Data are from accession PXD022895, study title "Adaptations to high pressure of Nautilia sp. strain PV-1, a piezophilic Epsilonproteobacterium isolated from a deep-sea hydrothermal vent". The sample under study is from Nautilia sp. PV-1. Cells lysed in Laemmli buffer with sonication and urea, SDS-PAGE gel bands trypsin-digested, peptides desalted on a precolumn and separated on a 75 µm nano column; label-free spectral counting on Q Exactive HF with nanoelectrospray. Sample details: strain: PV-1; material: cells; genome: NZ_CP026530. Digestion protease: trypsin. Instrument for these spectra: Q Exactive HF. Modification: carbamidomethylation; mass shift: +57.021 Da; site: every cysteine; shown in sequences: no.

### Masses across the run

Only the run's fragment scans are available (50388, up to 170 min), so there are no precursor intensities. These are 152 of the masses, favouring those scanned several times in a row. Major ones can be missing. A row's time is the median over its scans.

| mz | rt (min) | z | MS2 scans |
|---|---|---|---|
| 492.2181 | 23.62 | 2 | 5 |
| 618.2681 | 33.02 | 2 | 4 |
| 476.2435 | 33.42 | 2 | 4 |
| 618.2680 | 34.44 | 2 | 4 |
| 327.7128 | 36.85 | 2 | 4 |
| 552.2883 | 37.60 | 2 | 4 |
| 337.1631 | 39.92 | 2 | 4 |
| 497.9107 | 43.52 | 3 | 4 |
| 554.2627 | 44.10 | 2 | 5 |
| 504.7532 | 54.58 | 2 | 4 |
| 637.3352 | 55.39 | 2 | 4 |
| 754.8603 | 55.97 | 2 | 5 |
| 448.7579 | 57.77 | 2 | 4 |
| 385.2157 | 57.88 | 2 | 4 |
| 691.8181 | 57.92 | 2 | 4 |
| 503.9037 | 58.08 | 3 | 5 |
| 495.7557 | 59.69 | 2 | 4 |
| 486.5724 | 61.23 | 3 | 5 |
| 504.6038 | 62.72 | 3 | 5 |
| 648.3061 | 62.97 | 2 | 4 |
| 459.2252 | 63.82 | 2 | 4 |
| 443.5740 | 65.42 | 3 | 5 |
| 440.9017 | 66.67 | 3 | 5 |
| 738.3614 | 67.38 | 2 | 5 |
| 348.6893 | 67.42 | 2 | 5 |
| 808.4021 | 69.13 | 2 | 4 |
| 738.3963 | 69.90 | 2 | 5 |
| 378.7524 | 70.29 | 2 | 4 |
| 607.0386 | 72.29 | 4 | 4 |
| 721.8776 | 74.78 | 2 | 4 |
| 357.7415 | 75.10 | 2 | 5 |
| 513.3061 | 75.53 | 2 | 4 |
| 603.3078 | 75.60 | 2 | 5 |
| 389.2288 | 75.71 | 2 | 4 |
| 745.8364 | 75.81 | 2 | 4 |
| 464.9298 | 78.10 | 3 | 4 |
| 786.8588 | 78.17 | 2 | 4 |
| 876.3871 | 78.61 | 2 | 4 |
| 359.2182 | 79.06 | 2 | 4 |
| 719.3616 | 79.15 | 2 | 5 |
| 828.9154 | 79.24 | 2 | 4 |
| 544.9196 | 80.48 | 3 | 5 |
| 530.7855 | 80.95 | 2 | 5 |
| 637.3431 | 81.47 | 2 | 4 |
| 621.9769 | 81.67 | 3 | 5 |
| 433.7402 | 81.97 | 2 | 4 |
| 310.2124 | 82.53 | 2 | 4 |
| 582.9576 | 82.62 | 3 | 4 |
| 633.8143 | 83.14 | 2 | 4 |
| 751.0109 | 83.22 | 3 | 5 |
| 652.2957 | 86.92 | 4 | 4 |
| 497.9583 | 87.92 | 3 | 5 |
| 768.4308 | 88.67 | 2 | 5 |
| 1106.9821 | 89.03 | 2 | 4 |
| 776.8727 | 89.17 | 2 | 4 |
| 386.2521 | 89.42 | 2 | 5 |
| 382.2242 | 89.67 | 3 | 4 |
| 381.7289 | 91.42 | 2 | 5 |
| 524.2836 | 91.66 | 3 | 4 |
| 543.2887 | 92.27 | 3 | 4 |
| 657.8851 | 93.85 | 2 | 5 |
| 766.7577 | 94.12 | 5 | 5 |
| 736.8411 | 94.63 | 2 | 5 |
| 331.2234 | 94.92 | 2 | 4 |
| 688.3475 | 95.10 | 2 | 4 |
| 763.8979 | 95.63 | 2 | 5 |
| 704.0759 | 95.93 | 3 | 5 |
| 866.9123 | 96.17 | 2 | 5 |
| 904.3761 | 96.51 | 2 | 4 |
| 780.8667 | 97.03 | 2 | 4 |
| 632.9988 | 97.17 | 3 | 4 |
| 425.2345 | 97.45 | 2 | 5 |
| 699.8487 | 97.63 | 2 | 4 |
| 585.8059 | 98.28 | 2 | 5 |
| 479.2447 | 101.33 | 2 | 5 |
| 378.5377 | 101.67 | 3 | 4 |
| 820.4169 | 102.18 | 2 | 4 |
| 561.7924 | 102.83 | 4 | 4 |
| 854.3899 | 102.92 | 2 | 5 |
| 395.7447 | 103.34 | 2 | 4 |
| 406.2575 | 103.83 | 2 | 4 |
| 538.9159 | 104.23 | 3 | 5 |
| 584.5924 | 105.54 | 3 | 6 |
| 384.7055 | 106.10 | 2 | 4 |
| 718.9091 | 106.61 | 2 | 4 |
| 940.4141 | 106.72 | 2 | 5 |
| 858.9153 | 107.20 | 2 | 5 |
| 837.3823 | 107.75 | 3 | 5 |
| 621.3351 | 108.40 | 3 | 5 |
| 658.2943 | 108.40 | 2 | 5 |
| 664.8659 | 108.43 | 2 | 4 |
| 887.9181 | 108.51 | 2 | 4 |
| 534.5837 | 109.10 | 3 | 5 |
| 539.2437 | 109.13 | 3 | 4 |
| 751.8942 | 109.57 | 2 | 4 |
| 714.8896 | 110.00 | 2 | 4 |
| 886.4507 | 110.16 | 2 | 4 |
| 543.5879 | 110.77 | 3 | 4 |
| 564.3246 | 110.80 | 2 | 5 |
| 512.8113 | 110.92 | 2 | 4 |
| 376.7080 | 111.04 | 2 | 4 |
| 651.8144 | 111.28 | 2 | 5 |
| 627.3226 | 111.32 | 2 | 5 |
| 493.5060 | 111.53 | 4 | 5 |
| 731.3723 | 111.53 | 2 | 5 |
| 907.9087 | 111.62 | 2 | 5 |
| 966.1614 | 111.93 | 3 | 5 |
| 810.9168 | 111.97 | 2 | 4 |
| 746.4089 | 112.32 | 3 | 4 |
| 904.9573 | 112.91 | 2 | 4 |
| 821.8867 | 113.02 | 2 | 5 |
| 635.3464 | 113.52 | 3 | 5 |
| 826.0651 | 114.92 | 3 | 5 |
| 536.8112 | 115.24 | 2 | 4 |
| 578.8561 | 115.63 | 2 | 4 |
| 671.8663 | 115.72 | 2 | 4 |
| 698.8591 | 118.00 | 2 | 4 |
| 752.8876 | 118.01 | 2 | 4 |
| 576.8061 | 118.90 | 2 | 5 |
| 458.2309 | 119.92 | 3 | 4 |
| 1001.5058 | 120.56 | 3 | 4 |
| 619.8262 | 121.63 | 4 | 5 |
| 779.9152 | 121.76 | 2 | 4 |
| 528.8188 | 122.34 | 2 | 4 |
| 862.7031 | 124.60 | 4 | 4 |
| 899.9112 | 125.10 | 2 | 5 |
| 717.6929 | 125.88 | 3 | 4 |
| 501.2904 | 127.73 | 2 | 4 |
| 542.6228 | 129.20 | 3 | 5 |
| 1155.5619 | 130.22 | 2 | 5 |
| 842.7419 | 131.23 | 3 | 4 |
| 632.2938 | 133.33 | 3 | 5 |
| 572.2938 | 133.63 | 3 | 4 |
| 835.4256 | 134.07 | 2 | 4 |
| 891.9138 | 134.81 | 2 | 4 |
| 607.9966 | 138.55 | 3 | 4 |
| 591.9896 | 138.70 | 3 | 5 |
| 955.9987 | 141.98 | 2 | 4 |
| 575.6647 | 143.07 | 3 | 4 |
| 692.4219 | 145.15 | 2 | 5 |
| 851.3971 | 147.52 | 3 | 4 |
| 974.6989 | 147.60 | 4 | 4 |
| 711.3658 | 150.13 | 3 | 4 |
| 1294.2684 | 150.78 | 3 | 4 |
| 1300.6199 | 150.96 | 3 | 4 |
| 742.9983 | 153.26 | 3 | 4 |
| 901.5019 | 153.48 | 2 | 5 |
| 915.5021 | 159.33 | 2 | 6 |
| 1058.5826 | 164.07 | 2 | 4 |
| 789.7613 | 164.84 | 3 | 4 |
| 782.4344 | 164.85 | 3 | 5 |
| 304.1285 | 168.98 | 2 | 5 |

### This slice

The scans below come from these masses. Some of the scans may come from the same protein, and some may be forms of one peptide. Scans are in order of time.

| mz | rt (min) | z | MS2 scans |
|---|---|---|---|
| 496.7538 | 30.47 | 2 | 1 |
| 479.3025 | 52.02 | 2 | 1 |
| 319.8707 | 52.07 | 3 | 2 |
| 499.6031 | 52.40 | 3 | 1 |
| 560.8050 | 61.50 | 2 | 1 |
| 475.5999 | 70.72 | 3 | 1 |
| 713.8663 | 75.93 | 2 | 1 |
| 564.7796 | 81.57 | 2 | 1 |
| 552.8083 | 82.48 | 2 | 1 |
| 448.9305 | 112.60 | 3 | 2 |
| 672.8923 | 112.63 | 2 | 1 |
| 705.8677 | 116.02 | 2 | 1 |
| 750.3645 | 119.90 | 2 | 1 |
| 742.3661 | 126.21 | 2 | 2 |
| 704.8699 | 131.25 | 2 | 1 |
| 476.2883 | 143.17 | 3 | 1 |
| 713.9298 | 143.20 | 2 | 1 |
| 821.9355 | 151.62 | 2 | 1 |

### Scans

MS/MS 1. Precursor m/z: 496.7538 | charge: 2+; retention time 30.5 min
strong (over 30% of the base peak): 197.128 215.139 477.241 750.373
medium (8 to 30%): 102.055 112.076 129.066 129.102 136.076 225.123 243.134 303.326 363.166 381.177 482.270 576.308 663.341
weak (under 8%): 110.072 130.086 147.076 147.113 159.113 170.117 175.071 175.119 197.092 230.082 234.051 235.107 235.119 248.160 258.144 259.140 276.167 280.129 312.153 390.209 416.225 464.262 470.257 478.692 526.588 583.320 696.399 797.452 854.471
Proposed peptide: EISSVSNTR
How sure: secure, 99%
Fragment ions: 750.373 is y7 | 215.139 is a2 | 477.241 is y4 | 663.341 is y6 | 576.308 is y5 | 243.134 is b2 | 225.123 is b2-H2O | 102.055 is a1 | 175.119 is y1 | 312.153 is b3-H2O | 390.209 is y3 | 175.071 is internal-SS | 276.167 is y2 | 147.076 is internal-SS-CO | 259.140 is y2-NH3

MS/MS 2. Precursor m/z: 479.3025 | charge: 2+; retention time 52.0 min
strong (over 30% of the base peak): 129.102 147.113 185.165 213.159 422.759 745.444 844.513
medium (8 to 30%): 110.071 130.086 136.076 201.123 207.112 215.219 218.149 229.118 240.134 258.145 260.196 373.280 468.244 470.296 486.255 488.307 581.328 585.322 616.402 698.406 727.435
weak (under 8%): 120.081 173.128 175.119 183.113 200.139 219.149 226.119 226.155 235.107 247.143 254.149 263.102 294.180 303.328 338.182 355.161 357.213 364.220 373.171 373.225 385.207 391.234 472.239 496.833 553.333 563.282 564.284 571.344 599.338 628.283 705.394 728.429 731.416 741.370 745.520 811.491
Proposed peptide: LVEKDLLK
How sure: secure, 99%
Fragment ions: 745.444 is y6 | 185.165 is a2 | 844.513 is y7 | 129.102 is y1-H2O | 147.113 is y1 | 422.759 is y7(2+) | 213.159 is b2 | 616.402 is y5 | 130.086 is y1-NH3 | 240.134 is internal-EK-H2O | 698.406 is b6 | 585.322 is b5 | 727.435 is y6-H2O | 488.307 is y4 | 373.280 is y3 | 229.118 is internal-VE | 470.296 is b4 | 258.145 is internal-EK | 486.255 is internal-EKDL | 201.123 is internal-VE-CO | 260.196 is y2 | 373.171 is internal-EKD | 364.220 is y6-H2O(2+) | 355.161 is internal-EKD-H2O | 811.491 is b7 | 357.213 is internal-VEK | 472.239 is internal-VEKD | 373.225 is y6(2+)

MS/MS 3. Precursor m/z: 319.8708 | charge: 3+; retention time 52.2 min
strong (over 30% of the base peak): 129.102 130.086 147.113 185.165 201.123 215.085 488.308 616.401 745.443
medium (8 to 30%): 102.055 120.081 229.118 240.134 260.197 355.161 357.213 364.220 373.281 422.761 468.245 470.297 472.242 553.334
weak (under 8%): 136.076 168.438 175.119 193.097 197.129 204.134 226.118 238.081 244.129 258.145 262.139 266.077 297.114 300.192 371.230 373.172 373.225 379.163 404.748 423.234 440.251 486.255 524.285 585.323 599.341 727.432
The same neutral mass as scan 2, in a different charge state and at about the same time. Shared peaks include that scan's y1, y2, y3, y4, y5, y6, y6(2+) and y7(2+).
Proposed peptide: LVEKDLLK
How sure: secure, 99%
Fragment ions: 129.102 is y1-H2O | 147.113 is y1 | 745.443 is y6 | 201.123 is internal-VE-CO | 130.086 is y1-NH3 | 616.401 is y5 | 185.165 is a2 | 488.308 is y4 | 229.118 is internal-VE | 364.220 is y6-H2O(2+) | 260.197 is y2 | 357.213 is internal-VEK | 355.161 is internal-EKD-H2O | 373.281 is y3 | 422.761 is y7(2+) | 470.297 is b4 | 240.134 is internal-EK-H2O | 102.055 is immonium E | 472.242 is internal-VEKD | 486.255 is internal-EKDL | 244.129 is internal-KD | 727.432 is y6-H2O | 373.172 is internal-EKD | 373.225 is y6(2+) | 258.145 is internal-EK | 300.192 is y5-NH3(2+) | 585.323 is b5

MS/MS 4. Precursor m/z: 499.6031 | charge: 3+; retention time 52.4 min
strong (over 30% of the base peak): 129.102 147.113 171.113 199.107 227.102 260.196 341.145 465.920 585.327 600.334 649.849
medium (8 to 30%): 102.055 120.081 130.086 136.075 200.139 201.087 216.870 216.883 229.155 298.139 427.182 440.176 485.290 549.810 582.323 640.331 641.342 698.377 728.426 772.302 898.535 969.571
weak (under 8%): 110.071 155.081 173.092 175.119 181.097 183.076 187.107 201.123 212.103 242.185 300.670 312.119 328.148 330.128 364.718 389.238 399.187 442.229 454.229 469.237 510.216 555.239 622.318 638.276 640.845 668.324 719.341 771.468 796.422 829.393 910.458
Proposed peptide: TPEAEAGLKPNE(+14.02)VK
How sure: uncertain, 40%
Fragment ions: 129.102 is y1-H2O | 600.334 is y5 | 465.920 is y13(3+) | 147.113 is y1 | 199.107 is b2 | 585.327 is y11(2+) | 649.849 is y12(2+) | 227.102 is internal-PE | 171.113 is a2 | 485.290 is y9(2+) | 130.086 is y1-NH3 | 298.139 is internal-PEA | 898.535 is y8 | 229.155 is y2-NH3 | 698.377 is y13(2+) | 728.426 is y6 | 969.571 is y9 | 201.087 is internal-EA | 427.182 is internal-PEAE | 641.342 is y12-NH3(2+) | 582.323 is y5-H2O | 549.810 is y10(2+) | 102.055 is immonium E | 640.845 is y12-H2O(2+) | 173.092 is internal-EA-CO | 300.670 is y5(2+) | 212.103 is internal-PN | 181.097 is b2-H2O | 399.187 is b4 | 454.229 is internal-PNE(+14.02)V | 364.718 is y6(2+) | 183.076 is internal-EA-H2O | 330.128 is internal-EAE | 328.148 is b3 | 242.185 is internal-LK | 638.276 is b7-H2O | 312.119 is internal-EAE-H2O | 555.239 is internal-PEAEAG | 389.238 is y3 | 510.216 is b5-H2O

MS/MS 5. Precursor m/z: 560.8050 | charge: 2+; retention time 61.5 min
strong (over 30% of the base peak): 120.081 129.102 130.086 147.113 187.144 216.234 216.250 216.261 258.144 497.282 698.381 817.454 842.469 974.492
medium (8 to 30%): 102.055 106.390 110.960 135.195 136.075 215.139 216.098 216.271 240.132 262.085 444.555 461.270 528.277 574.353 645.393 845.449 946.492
Proposed peptide: TLNM(+15.99)ALSQVK
How sure: probable, 95%
Fragment ions: 129.102 is y1-H2O | 187.144 is a2 | 147.113 is y1 | 974.492 is b9 | 130.086 is y1-NH3 | 842.469 is y8-CH4SO | 461.270 is y4 | 645.393 is y6 | 215.139 is b2 | 574.353 is y5

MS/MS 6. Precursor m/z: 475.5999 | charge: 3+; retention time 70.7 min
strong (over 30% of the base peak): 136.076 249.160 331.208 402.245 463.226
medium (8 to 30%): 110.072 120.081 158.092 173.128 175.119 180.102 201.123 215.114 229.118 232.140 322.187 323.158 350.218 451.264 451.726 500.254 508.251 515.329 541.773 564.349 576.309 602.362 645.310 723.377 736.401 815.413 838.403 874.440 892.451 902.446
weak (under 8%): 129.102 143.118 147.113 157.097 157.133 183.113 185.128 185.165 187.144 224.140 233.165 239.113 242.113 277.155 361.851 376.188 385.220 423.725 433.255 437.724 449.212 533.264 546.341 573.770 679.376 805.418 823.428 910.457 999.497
Proposed peptide: LVHTLN(+0.98)GSSLAVGR
How sure: secure, 99%
Fragment ions: 402.245 is y4 | 331.208 is y3 | 515.329 is y5 | 232.140 is y2 | 175.119 is y1 | 110.072 is immonium H | 602.362 is y6 | 350.218 is b3 | 892.451 is b9-H2O | 201.123 is internal-SL | 215.114 is y2-NH3 | 451.264 is b4 | 173.128 is internal-SL-CO | 229.118 is internal-LN(+0.98) | 564.349 is b5 | 736.401 is b7 | 158.092 is y1-NH3 | 546.341 is b5-H2O | 910.457 is b9 | 239.113 is internal-HT | 433.255 is b4-H2O | 185.128 is internal-LA | 183.113 is internal-SL-H2O | 129.102 is internal-VG-CO | 157.133 is internal-LA-CO | 805.418 is b8-H2O | 185.165 is a2 | 679.376 is b6 | 823.428 is b8 | 385.220 is y4-NH3 | 157.097 is internal-VG

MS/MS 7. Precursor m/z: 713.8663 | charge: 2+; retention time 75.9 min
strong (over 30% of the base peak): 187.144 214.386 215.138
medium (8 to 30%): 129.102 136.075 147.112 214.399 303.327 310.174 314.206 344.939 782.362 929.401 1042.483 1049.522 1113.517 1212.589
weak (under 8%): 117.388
Proposed peptide: TLVAIM(+15.99)ENYQTK
How sure: secure, 99%
Fragment ions: 187.144 is a2 | 215.138 is b2 | 1113.517 is y9 | 314.206 is b3 | 1049.522 is y9-CH4SO | 929.401 is y7 | 1212.589 is y10 | 1042.483 is y8 | 147.112 is y1 | 782.362 is y6 | 136.075 is immonium Y | 129.102 is y1-H2O

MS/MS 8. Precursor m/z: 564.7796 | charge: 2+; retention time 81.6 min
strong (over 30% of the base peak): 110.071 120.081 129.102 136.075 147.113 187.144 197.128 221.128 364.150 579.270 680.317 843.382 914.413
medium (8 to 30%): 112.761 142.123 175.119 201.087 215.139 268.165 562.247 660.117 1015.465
Proposed peptide: LTAYTPCFR
How sure: secure, 99%
Fragment ions: 914.413 is y7 | 843.382 is y6 | 579.270 is y4 | 197.128 is b2-H2O | 120.081 is immonium F | 136.075 is immonium Y | 680.317 is y5 | 187.144 is a2 | 268.165 is b3-H2O | 175.119 is y1 | 215.139 is b2 | 1015.465 is y8 | 562.247 is y4-NH3

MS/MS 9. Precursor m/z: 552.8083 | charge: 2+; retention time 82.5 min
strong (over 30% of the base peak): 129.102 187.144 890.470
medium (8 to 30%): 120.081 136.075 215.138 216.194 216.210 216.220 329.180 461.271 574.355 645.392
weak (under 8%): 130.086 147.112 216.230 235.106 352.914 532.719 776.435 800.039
Relative to scan 5, the neutral mass is about 15.99 Da lighter. Shared peaks include scan 5's b2, y1, y4, y5 and y6.
Proposed peptide: TLNMALSQVK
How sure: secure, 99%
Fragment ions: 187.144 is a2 | 129.102 is y1-H2O | 890.470 is y8 | 215.138 is b2 | 645.392 is y6 | 574.355 is y5 | 461.271 is y4 | 329.180 is b3 | 147.112 is y1 | 776.435 is y7 | 130.086 is y1-NH3

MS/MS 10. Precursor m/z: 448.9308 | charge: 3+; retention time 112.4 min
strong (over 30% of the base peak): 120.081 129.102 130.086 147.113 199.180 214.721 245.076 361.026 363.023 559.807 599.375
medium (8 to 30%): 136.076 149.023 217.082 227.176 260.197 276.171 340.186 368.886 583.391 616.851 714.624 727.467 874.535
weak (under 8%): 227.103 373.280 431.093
Proposed peptide: LIDEFKPEILK
How sure: secure, 99%
Fragment ions: 129.102 is y1-H2O | 599.375 is y5 | 199.180 is a2 | 147.113 is y1 | 130.086 is y1-NH3 | 120.081 is immonium F | 245.076 is internal-DE | 559.807 is y9(2+) | 260.197 is y2 | 340.186 is internal-PEI | 727.467 is y6 | 217.082 is internal-DE-CO | 276.171 is internal-FK | 874.535 is y7 | 227.176 is b2 | 227.103 is internal-PE | 373.280 is y3

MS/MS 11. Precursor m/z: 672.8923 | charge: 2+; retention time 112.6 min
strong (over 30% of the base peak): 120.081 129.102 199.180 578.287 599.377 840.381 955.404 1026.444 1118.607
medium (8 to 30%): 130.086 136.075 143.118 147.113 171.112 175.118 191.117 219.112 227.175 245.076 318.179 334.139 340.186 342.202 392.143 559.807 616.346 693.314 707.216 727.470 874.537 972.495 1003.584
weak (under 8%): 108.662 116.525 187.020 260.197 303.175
The same neutral mass as scan 10, in a different charge state and at about the same time. Recurring here: that scan's b2, y1, y2, y5, y6, y7 and y9(2+).
Proposed peptide: LIDEFKPEILK
How sure: secure, 99%
Fragment ions: 120.081 is immonium F | 199.180 is a2 | 1118.607 is y9 | 599.377 is y5 | 129.102 is y1-H2O | 559.807 is y9(2+) | 147.113 is y1 | 130.086 is y1-NH3 | 227.175 is b2 | 727.470 is y6 | 245.076 is internal-DE | 340.186 is internal-PEI | 874.537 is y7 | 972.495 is b8 | 1003.584 is y8 | 392.143 is internal-DEF | 616.346 is y10(2+) | 342.202 is b3 | 260.197 is y2

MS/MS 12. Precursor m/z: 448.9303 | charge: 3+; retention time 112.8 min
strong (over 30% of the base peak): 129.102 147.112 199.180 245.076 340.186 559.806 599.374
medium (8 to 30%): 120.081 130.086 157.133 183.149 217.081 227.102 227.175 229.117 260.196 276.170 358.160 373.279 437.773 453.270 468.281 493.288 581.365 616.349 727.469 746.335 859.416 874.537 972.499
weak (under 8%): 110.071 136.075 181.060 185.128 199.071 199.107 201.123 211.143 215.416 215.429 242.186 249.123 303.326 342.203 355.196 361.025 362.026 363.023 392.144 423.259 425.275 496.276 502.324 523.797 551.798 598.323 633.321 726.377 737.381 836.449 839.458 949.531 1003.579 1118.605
The same neutral mass as scan 11, at another charge and at about the same time. Shared peaks include scan 11's y2, y5, y6, y7, y8, y9, y9(2+) and y10(2+).
Proposed peptide: LIDEFKPEILK
How sure: secure, 99%
Fragment ions: 199.180 is a2 | 129.102 is y1-H2O | 599.374 is y5 | 147.112 is y1 | 340.186 is internal-PEI | 559.806 is y9(2+) | 245.076 is internal-DE | 120.081 is immonium F | 130.086 is y1-NH3 | 217.081 is internal-DE-CO | 227.102 is internal-PE | 260.196 is y2 | 727.469 is y6 | 276.170 is internal-FK | 874.537 is y7 | 616.349 is y10(2+) | 229.117 is internal-ID | 453.270 is internal-PEIL | 437.773 is y7(2+) | 227.175 is b2 | 493.288 is y8-H2O(2+) | 373.279 is y3 | 972.499 is b8 | 468.281 is internal-KPEI | 581.365 is y5-H2O | 358.160 is internal-IDE | 1118.605 is y9 | 201.123 is internal-ID-CO | 1003.579 is y8 | 502.324 is y4 | 392.144 is internal-DEF | 242.186 is y2-H2O | 199.107 is internal-PE-CO | 355.196 is internal-KPE | 342.203 is b3

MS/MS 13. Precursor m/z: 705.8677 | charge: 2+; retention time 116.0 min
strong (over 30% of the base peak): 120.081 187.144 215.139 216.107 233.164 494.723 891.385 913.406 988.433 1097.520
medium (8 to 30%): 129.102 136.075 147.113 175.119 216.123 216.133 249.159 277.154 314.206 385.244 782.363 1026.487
Compared with scan 7, the neutral mass is about 16.00 Da lighter. Recurring here: scan 7's b2, b3, y1 and y6. Moved by the same mass: that scan's y7 to 913.406, y8 to 1026.487, y9 to 1097.520.
Proposed peptide: TLVAIMENYQTK
How sure: secure, 99%
Fragment ions: 187.144 is a2 | 215.139 is b2 | 913.406 is y7 | 1097.520 is y9 | 136.075 is immonium Y | 314.206 is b3 | 1026.487 is y8 | 129.102 is y1-H2O | 385.244 is b4 | 782.363 is y6 | 147.113 is y1

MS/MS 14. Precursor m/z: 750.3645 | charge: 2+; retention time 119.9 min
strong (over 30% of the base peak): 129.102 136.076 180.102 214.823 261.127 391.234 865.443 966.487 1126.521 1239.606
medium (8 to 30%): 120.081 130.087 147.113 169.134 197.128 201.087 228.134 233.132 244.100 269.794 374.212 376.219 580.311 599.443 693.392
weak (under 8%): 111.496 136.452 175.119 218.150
Proposed peptide: LM(+15.99)LCTGDLGFSAAK
How sure: secure, 99%
Fragment ions: 129.102 is y1-H2O | 261.127 is b2 | 1239.606 is y12 | 966.487 is y10 | 865.443 is y9 | 1126.521 is y11 | 120.081 is immonium F | 693.392 is y7 | 147.113 is y1 | 580.311 is y6 | 197.128 is b2-CH4SO | 374.212 is b3 | 376.219 is y4 | 233.132 is a2 | 130.087 is y1-NH3 | 218.150 is y2

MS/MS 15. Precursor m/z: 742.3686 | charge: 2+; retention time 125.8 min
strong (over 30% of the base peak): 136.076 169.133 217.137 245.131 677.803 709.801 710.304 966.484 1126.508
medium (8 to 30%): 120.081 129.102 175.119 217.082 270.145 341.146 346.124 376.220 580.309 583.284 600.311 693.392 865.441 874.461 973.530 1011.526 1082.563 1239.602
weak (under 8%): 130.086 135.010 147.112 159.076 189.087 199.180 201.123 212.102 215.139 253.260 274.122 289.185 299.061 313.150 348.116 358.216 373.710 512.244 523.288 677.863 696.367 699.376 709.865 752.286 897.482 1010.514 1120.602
Relative to scan 14, this peptide measures about 15.99 Da lighter. The peaks in common include scan 14's y1, y4, y6, y7, y9, y10, y11 and y12. Moved by the same mass: scan 14's b2 to 245.131, b3 to 358.216.
Proposed peptide: LMLCTGDLGFSAAK
How sure: secure, 99%
Fragment ions: 217.137 is a2 | 245.131 is b2 | 966.484 is y10 | 1126.508 is y11 | 693.392 is y7 | 120.081 is immonium F | 1239.602 is y12 | 129.102 is y1-H2O | 865.441 is y9 | 580.309 is y6 | 376.220 is y4 | 523.288 is y5 | 147.112 is y1 | 130.086 is y1-NH3 | 358.216 is b3 | 201.123 is y2-NH3 | 289.185 is y3

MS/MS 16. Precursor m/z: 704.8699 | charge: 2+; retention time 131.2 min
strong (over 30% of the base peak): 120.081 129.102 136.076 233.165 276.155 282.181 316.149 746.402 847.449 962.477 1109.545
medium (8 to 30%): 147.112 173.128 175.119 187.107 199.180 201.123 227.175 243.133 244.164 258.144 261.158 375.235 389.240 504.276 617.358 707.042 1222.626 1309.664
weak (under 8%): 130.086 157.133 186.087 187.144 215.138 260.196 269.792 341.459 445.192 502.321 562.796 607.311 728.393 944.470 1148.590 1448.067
Proposed peptide: VSLFDTEVE(+14.02)SIR
How sure: uncertain, 45%
Not ruled out: VSLFDTE(+14.02)VESIR [outside chance, 20%]
The fragments leave the site open.
Fragment ions under the best match: 1109.545 is y9 | 962.477 is y8 | 120.081 is immonium F | 847.449 is y7 | 233.165 is internal-LF-CO | 282.181 is b3-H2O | 746.402 is y6 | 617.358 is y5 | 187.107 is b2 | 1309.664 is y11 | 175.119 is y1 | 375.235 is y3 | 201.123 is internal-SL | 173.128 is internal-SL-CO | 243.133 is internal-VE(+14.02) | 261.158 is internal-LF | 1222.626 is y10 | 445.192 is internal-DTEV | 944.470 is y8-H2O | 728.393 is y6-H2O | 215.138 is internal-VE(+14.02)-CO

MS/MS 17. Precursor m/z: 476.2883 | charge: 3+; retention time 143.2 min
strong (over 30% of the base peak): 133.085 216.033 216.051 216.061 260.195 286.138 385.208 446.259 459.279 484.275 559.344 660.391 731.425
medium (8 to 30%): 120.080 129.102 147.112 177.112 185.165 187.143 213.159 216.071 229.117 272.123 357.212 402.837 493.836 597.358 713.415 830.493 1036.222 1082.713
Proposed peptide: VGDLVIVATLGEIK
How sure: secure, 99%
Fragment ions: 385.208 is b4 | 731.425 is y7 | 446.259 is y4 | 286.138 is internal-GDL | 484.275 is b5 | 660.391 is y6 | 260.195 is y2 | 559.344 is y5 | 357.212 is y7-H2O(2+) | 830.493 is y8 | 129.102 is a2 | 213.159 is internal-LV | 272.123 is b3 | 713.415 is y7-H2O | 147.112 is y1 | 185.165 is internal-LV-CO | 229.117 is internal-DL | 597.358 is b6

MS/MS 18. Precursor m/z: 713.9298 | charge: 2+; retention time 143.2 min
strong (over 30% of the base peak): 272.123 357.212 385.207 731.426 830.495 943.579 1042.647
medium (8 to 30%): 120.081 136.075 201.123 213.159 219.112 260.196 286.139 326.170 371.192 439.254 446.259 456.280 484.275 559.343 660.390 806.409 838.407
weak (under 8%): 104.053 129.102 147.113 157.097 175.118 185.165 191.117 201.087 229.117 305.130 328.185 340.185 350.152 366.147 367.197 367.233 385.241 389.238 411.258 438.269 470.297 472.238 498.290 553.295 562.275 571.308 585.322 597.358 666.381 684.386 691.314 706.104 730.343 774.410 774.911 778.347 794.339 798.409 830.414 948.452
Same neutral mass as scan 17, in a different charge state and at about the same time. The peaks in common include scan 17's b6, y1, y2, y4, y5, y6, y7 and y8.
Proposed peptide: VGDLVIVATLGEIK
How sure: secure, 99%
Fragment ions: 943.579 is y9 | 272.123 is b3 | 830.495 is y8 | 385.207 is b4 | 357.212 is y7-H2O(2+) | 731.426 is y7 | 1042.647 is y10 | 286.139 is internal-GDL | 660.390 is y6 | 484.275 is b5 | 213.159 is internal-LV | 446.259 is y4 | 456.280 is a5 | 559.343 is y5 | 260.196 is y2 | 201.123 is internal-DL-CO | 185.165 is internal-LV-CO | 229.117 is internal-DL | 129.102 is a2 | 597.358 is b6 | 157.097 is b2 | 147.113 is y1 | 389.238 is y3 | 385.241 is internal-IVAT | 328.185 is internal-DLV | 367.197 is b4-H2O

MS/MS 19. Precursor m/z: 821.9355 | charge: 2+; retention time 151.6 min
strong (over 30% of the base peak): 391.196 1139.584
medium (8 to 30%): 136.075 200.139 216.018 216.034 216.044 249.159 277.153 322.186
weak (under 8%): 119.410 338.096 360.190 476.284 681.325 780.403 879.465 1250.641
Proposed peptide: YLNIPYVVFPDFR
How sure: secure, 99%
Fragment ions: 1139.584 is y9 | 391.196 is b3 | 277.153 is b2 | 136.075 is immonium Y | 322.186 is y2 | 249.159 is a2 | 360.190 is internal-PYV | 780.403 is y6 | 879.465 is y7 | 681.325 is y5

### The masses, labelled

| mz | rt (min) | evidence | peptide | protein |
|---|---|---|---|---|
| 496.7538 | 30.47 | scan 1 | EISSVSNTR | serS |
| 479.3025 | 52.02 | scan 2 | LVEKDLLK | Protein required for attachment to host cells (B9L732) |
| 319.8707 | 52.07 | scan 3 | LVEKDLLK | Protein required for attachment to host cells (B9L732) |
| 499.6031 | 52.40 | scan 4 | TPEAEAGLKPNE(+14.02)VK (only a guess) | Protein required for attachment to host cells (B9L732), if the peptide is right |
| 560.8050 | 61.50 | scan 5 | TLNM(+15.99)ALSQVK | mfd |
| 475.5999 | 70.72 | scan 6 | LVHTLN(+0.98)GSSLAVGR | serS |
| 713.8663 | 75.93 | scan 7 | TLVAIM(+15.99)ENYQTK | serS |
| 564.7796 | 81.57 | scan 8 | LTAYTPCFR | serS |
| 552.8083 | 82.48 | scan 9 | TLNMALSQVK | mfd |
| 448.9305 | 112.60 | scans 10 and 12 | LIDEFKPEILK | Protein required for attachment to host cells (B9L732) |
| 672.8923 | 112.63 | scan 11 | LIDEFKPEILK | Protein required for attachment to host cells (B9L732) |
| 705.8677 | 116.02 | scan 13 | TLVAIMENYQTK | serS |
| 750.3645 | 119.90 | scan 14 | LM(+15.99)LCTGDLGFSAAK | serS |
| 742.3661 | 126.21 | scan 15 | LMLCTGDLGFSAAK | serS |
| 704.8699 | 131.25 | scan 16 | VSLFDTEVE(+14.02)SIR (only a guess) | mfd, if the peptide is right |
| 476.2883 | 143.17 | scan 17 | VGDLVIVATLGEIK | Protein required for attachment to host cells (B9L732) |
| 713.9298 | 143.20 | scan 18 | VGDLVIVATLGEIK | Protein required for attachment to host cells (B9L732) |
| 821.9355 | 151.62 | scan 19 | YLNIPYVVFPDFR | mfd |

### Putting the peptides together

- Scans 1, 6, 7, 8, 13, 14 and 15: 5 peptides of Serine--tRNA ligase (serS, B9L7B0, Nautilia profundicola). These scans cover residues 255-263, 321-334, 350-358 and 377-402 of its 416 residues.
- Scans 2, 3, 10, 11, 12, 17 and 18: 3 peptides of Protein required for attachment to host cells (NAMH_1804, B9L732, Nautilia profundicola). These scans cover residues 3-16, 133-140 and 146-156 of its 156 residues. Scan 4 may belong here too.
- Scans 5, 9 and 19: 2 peptides of Transcription-repair-coupling factor (mfd, B9L691, Nautilia profundicola). These scans cover residues 33-45 and 626-635 of its 974 residues. Scan 16 may belong here too.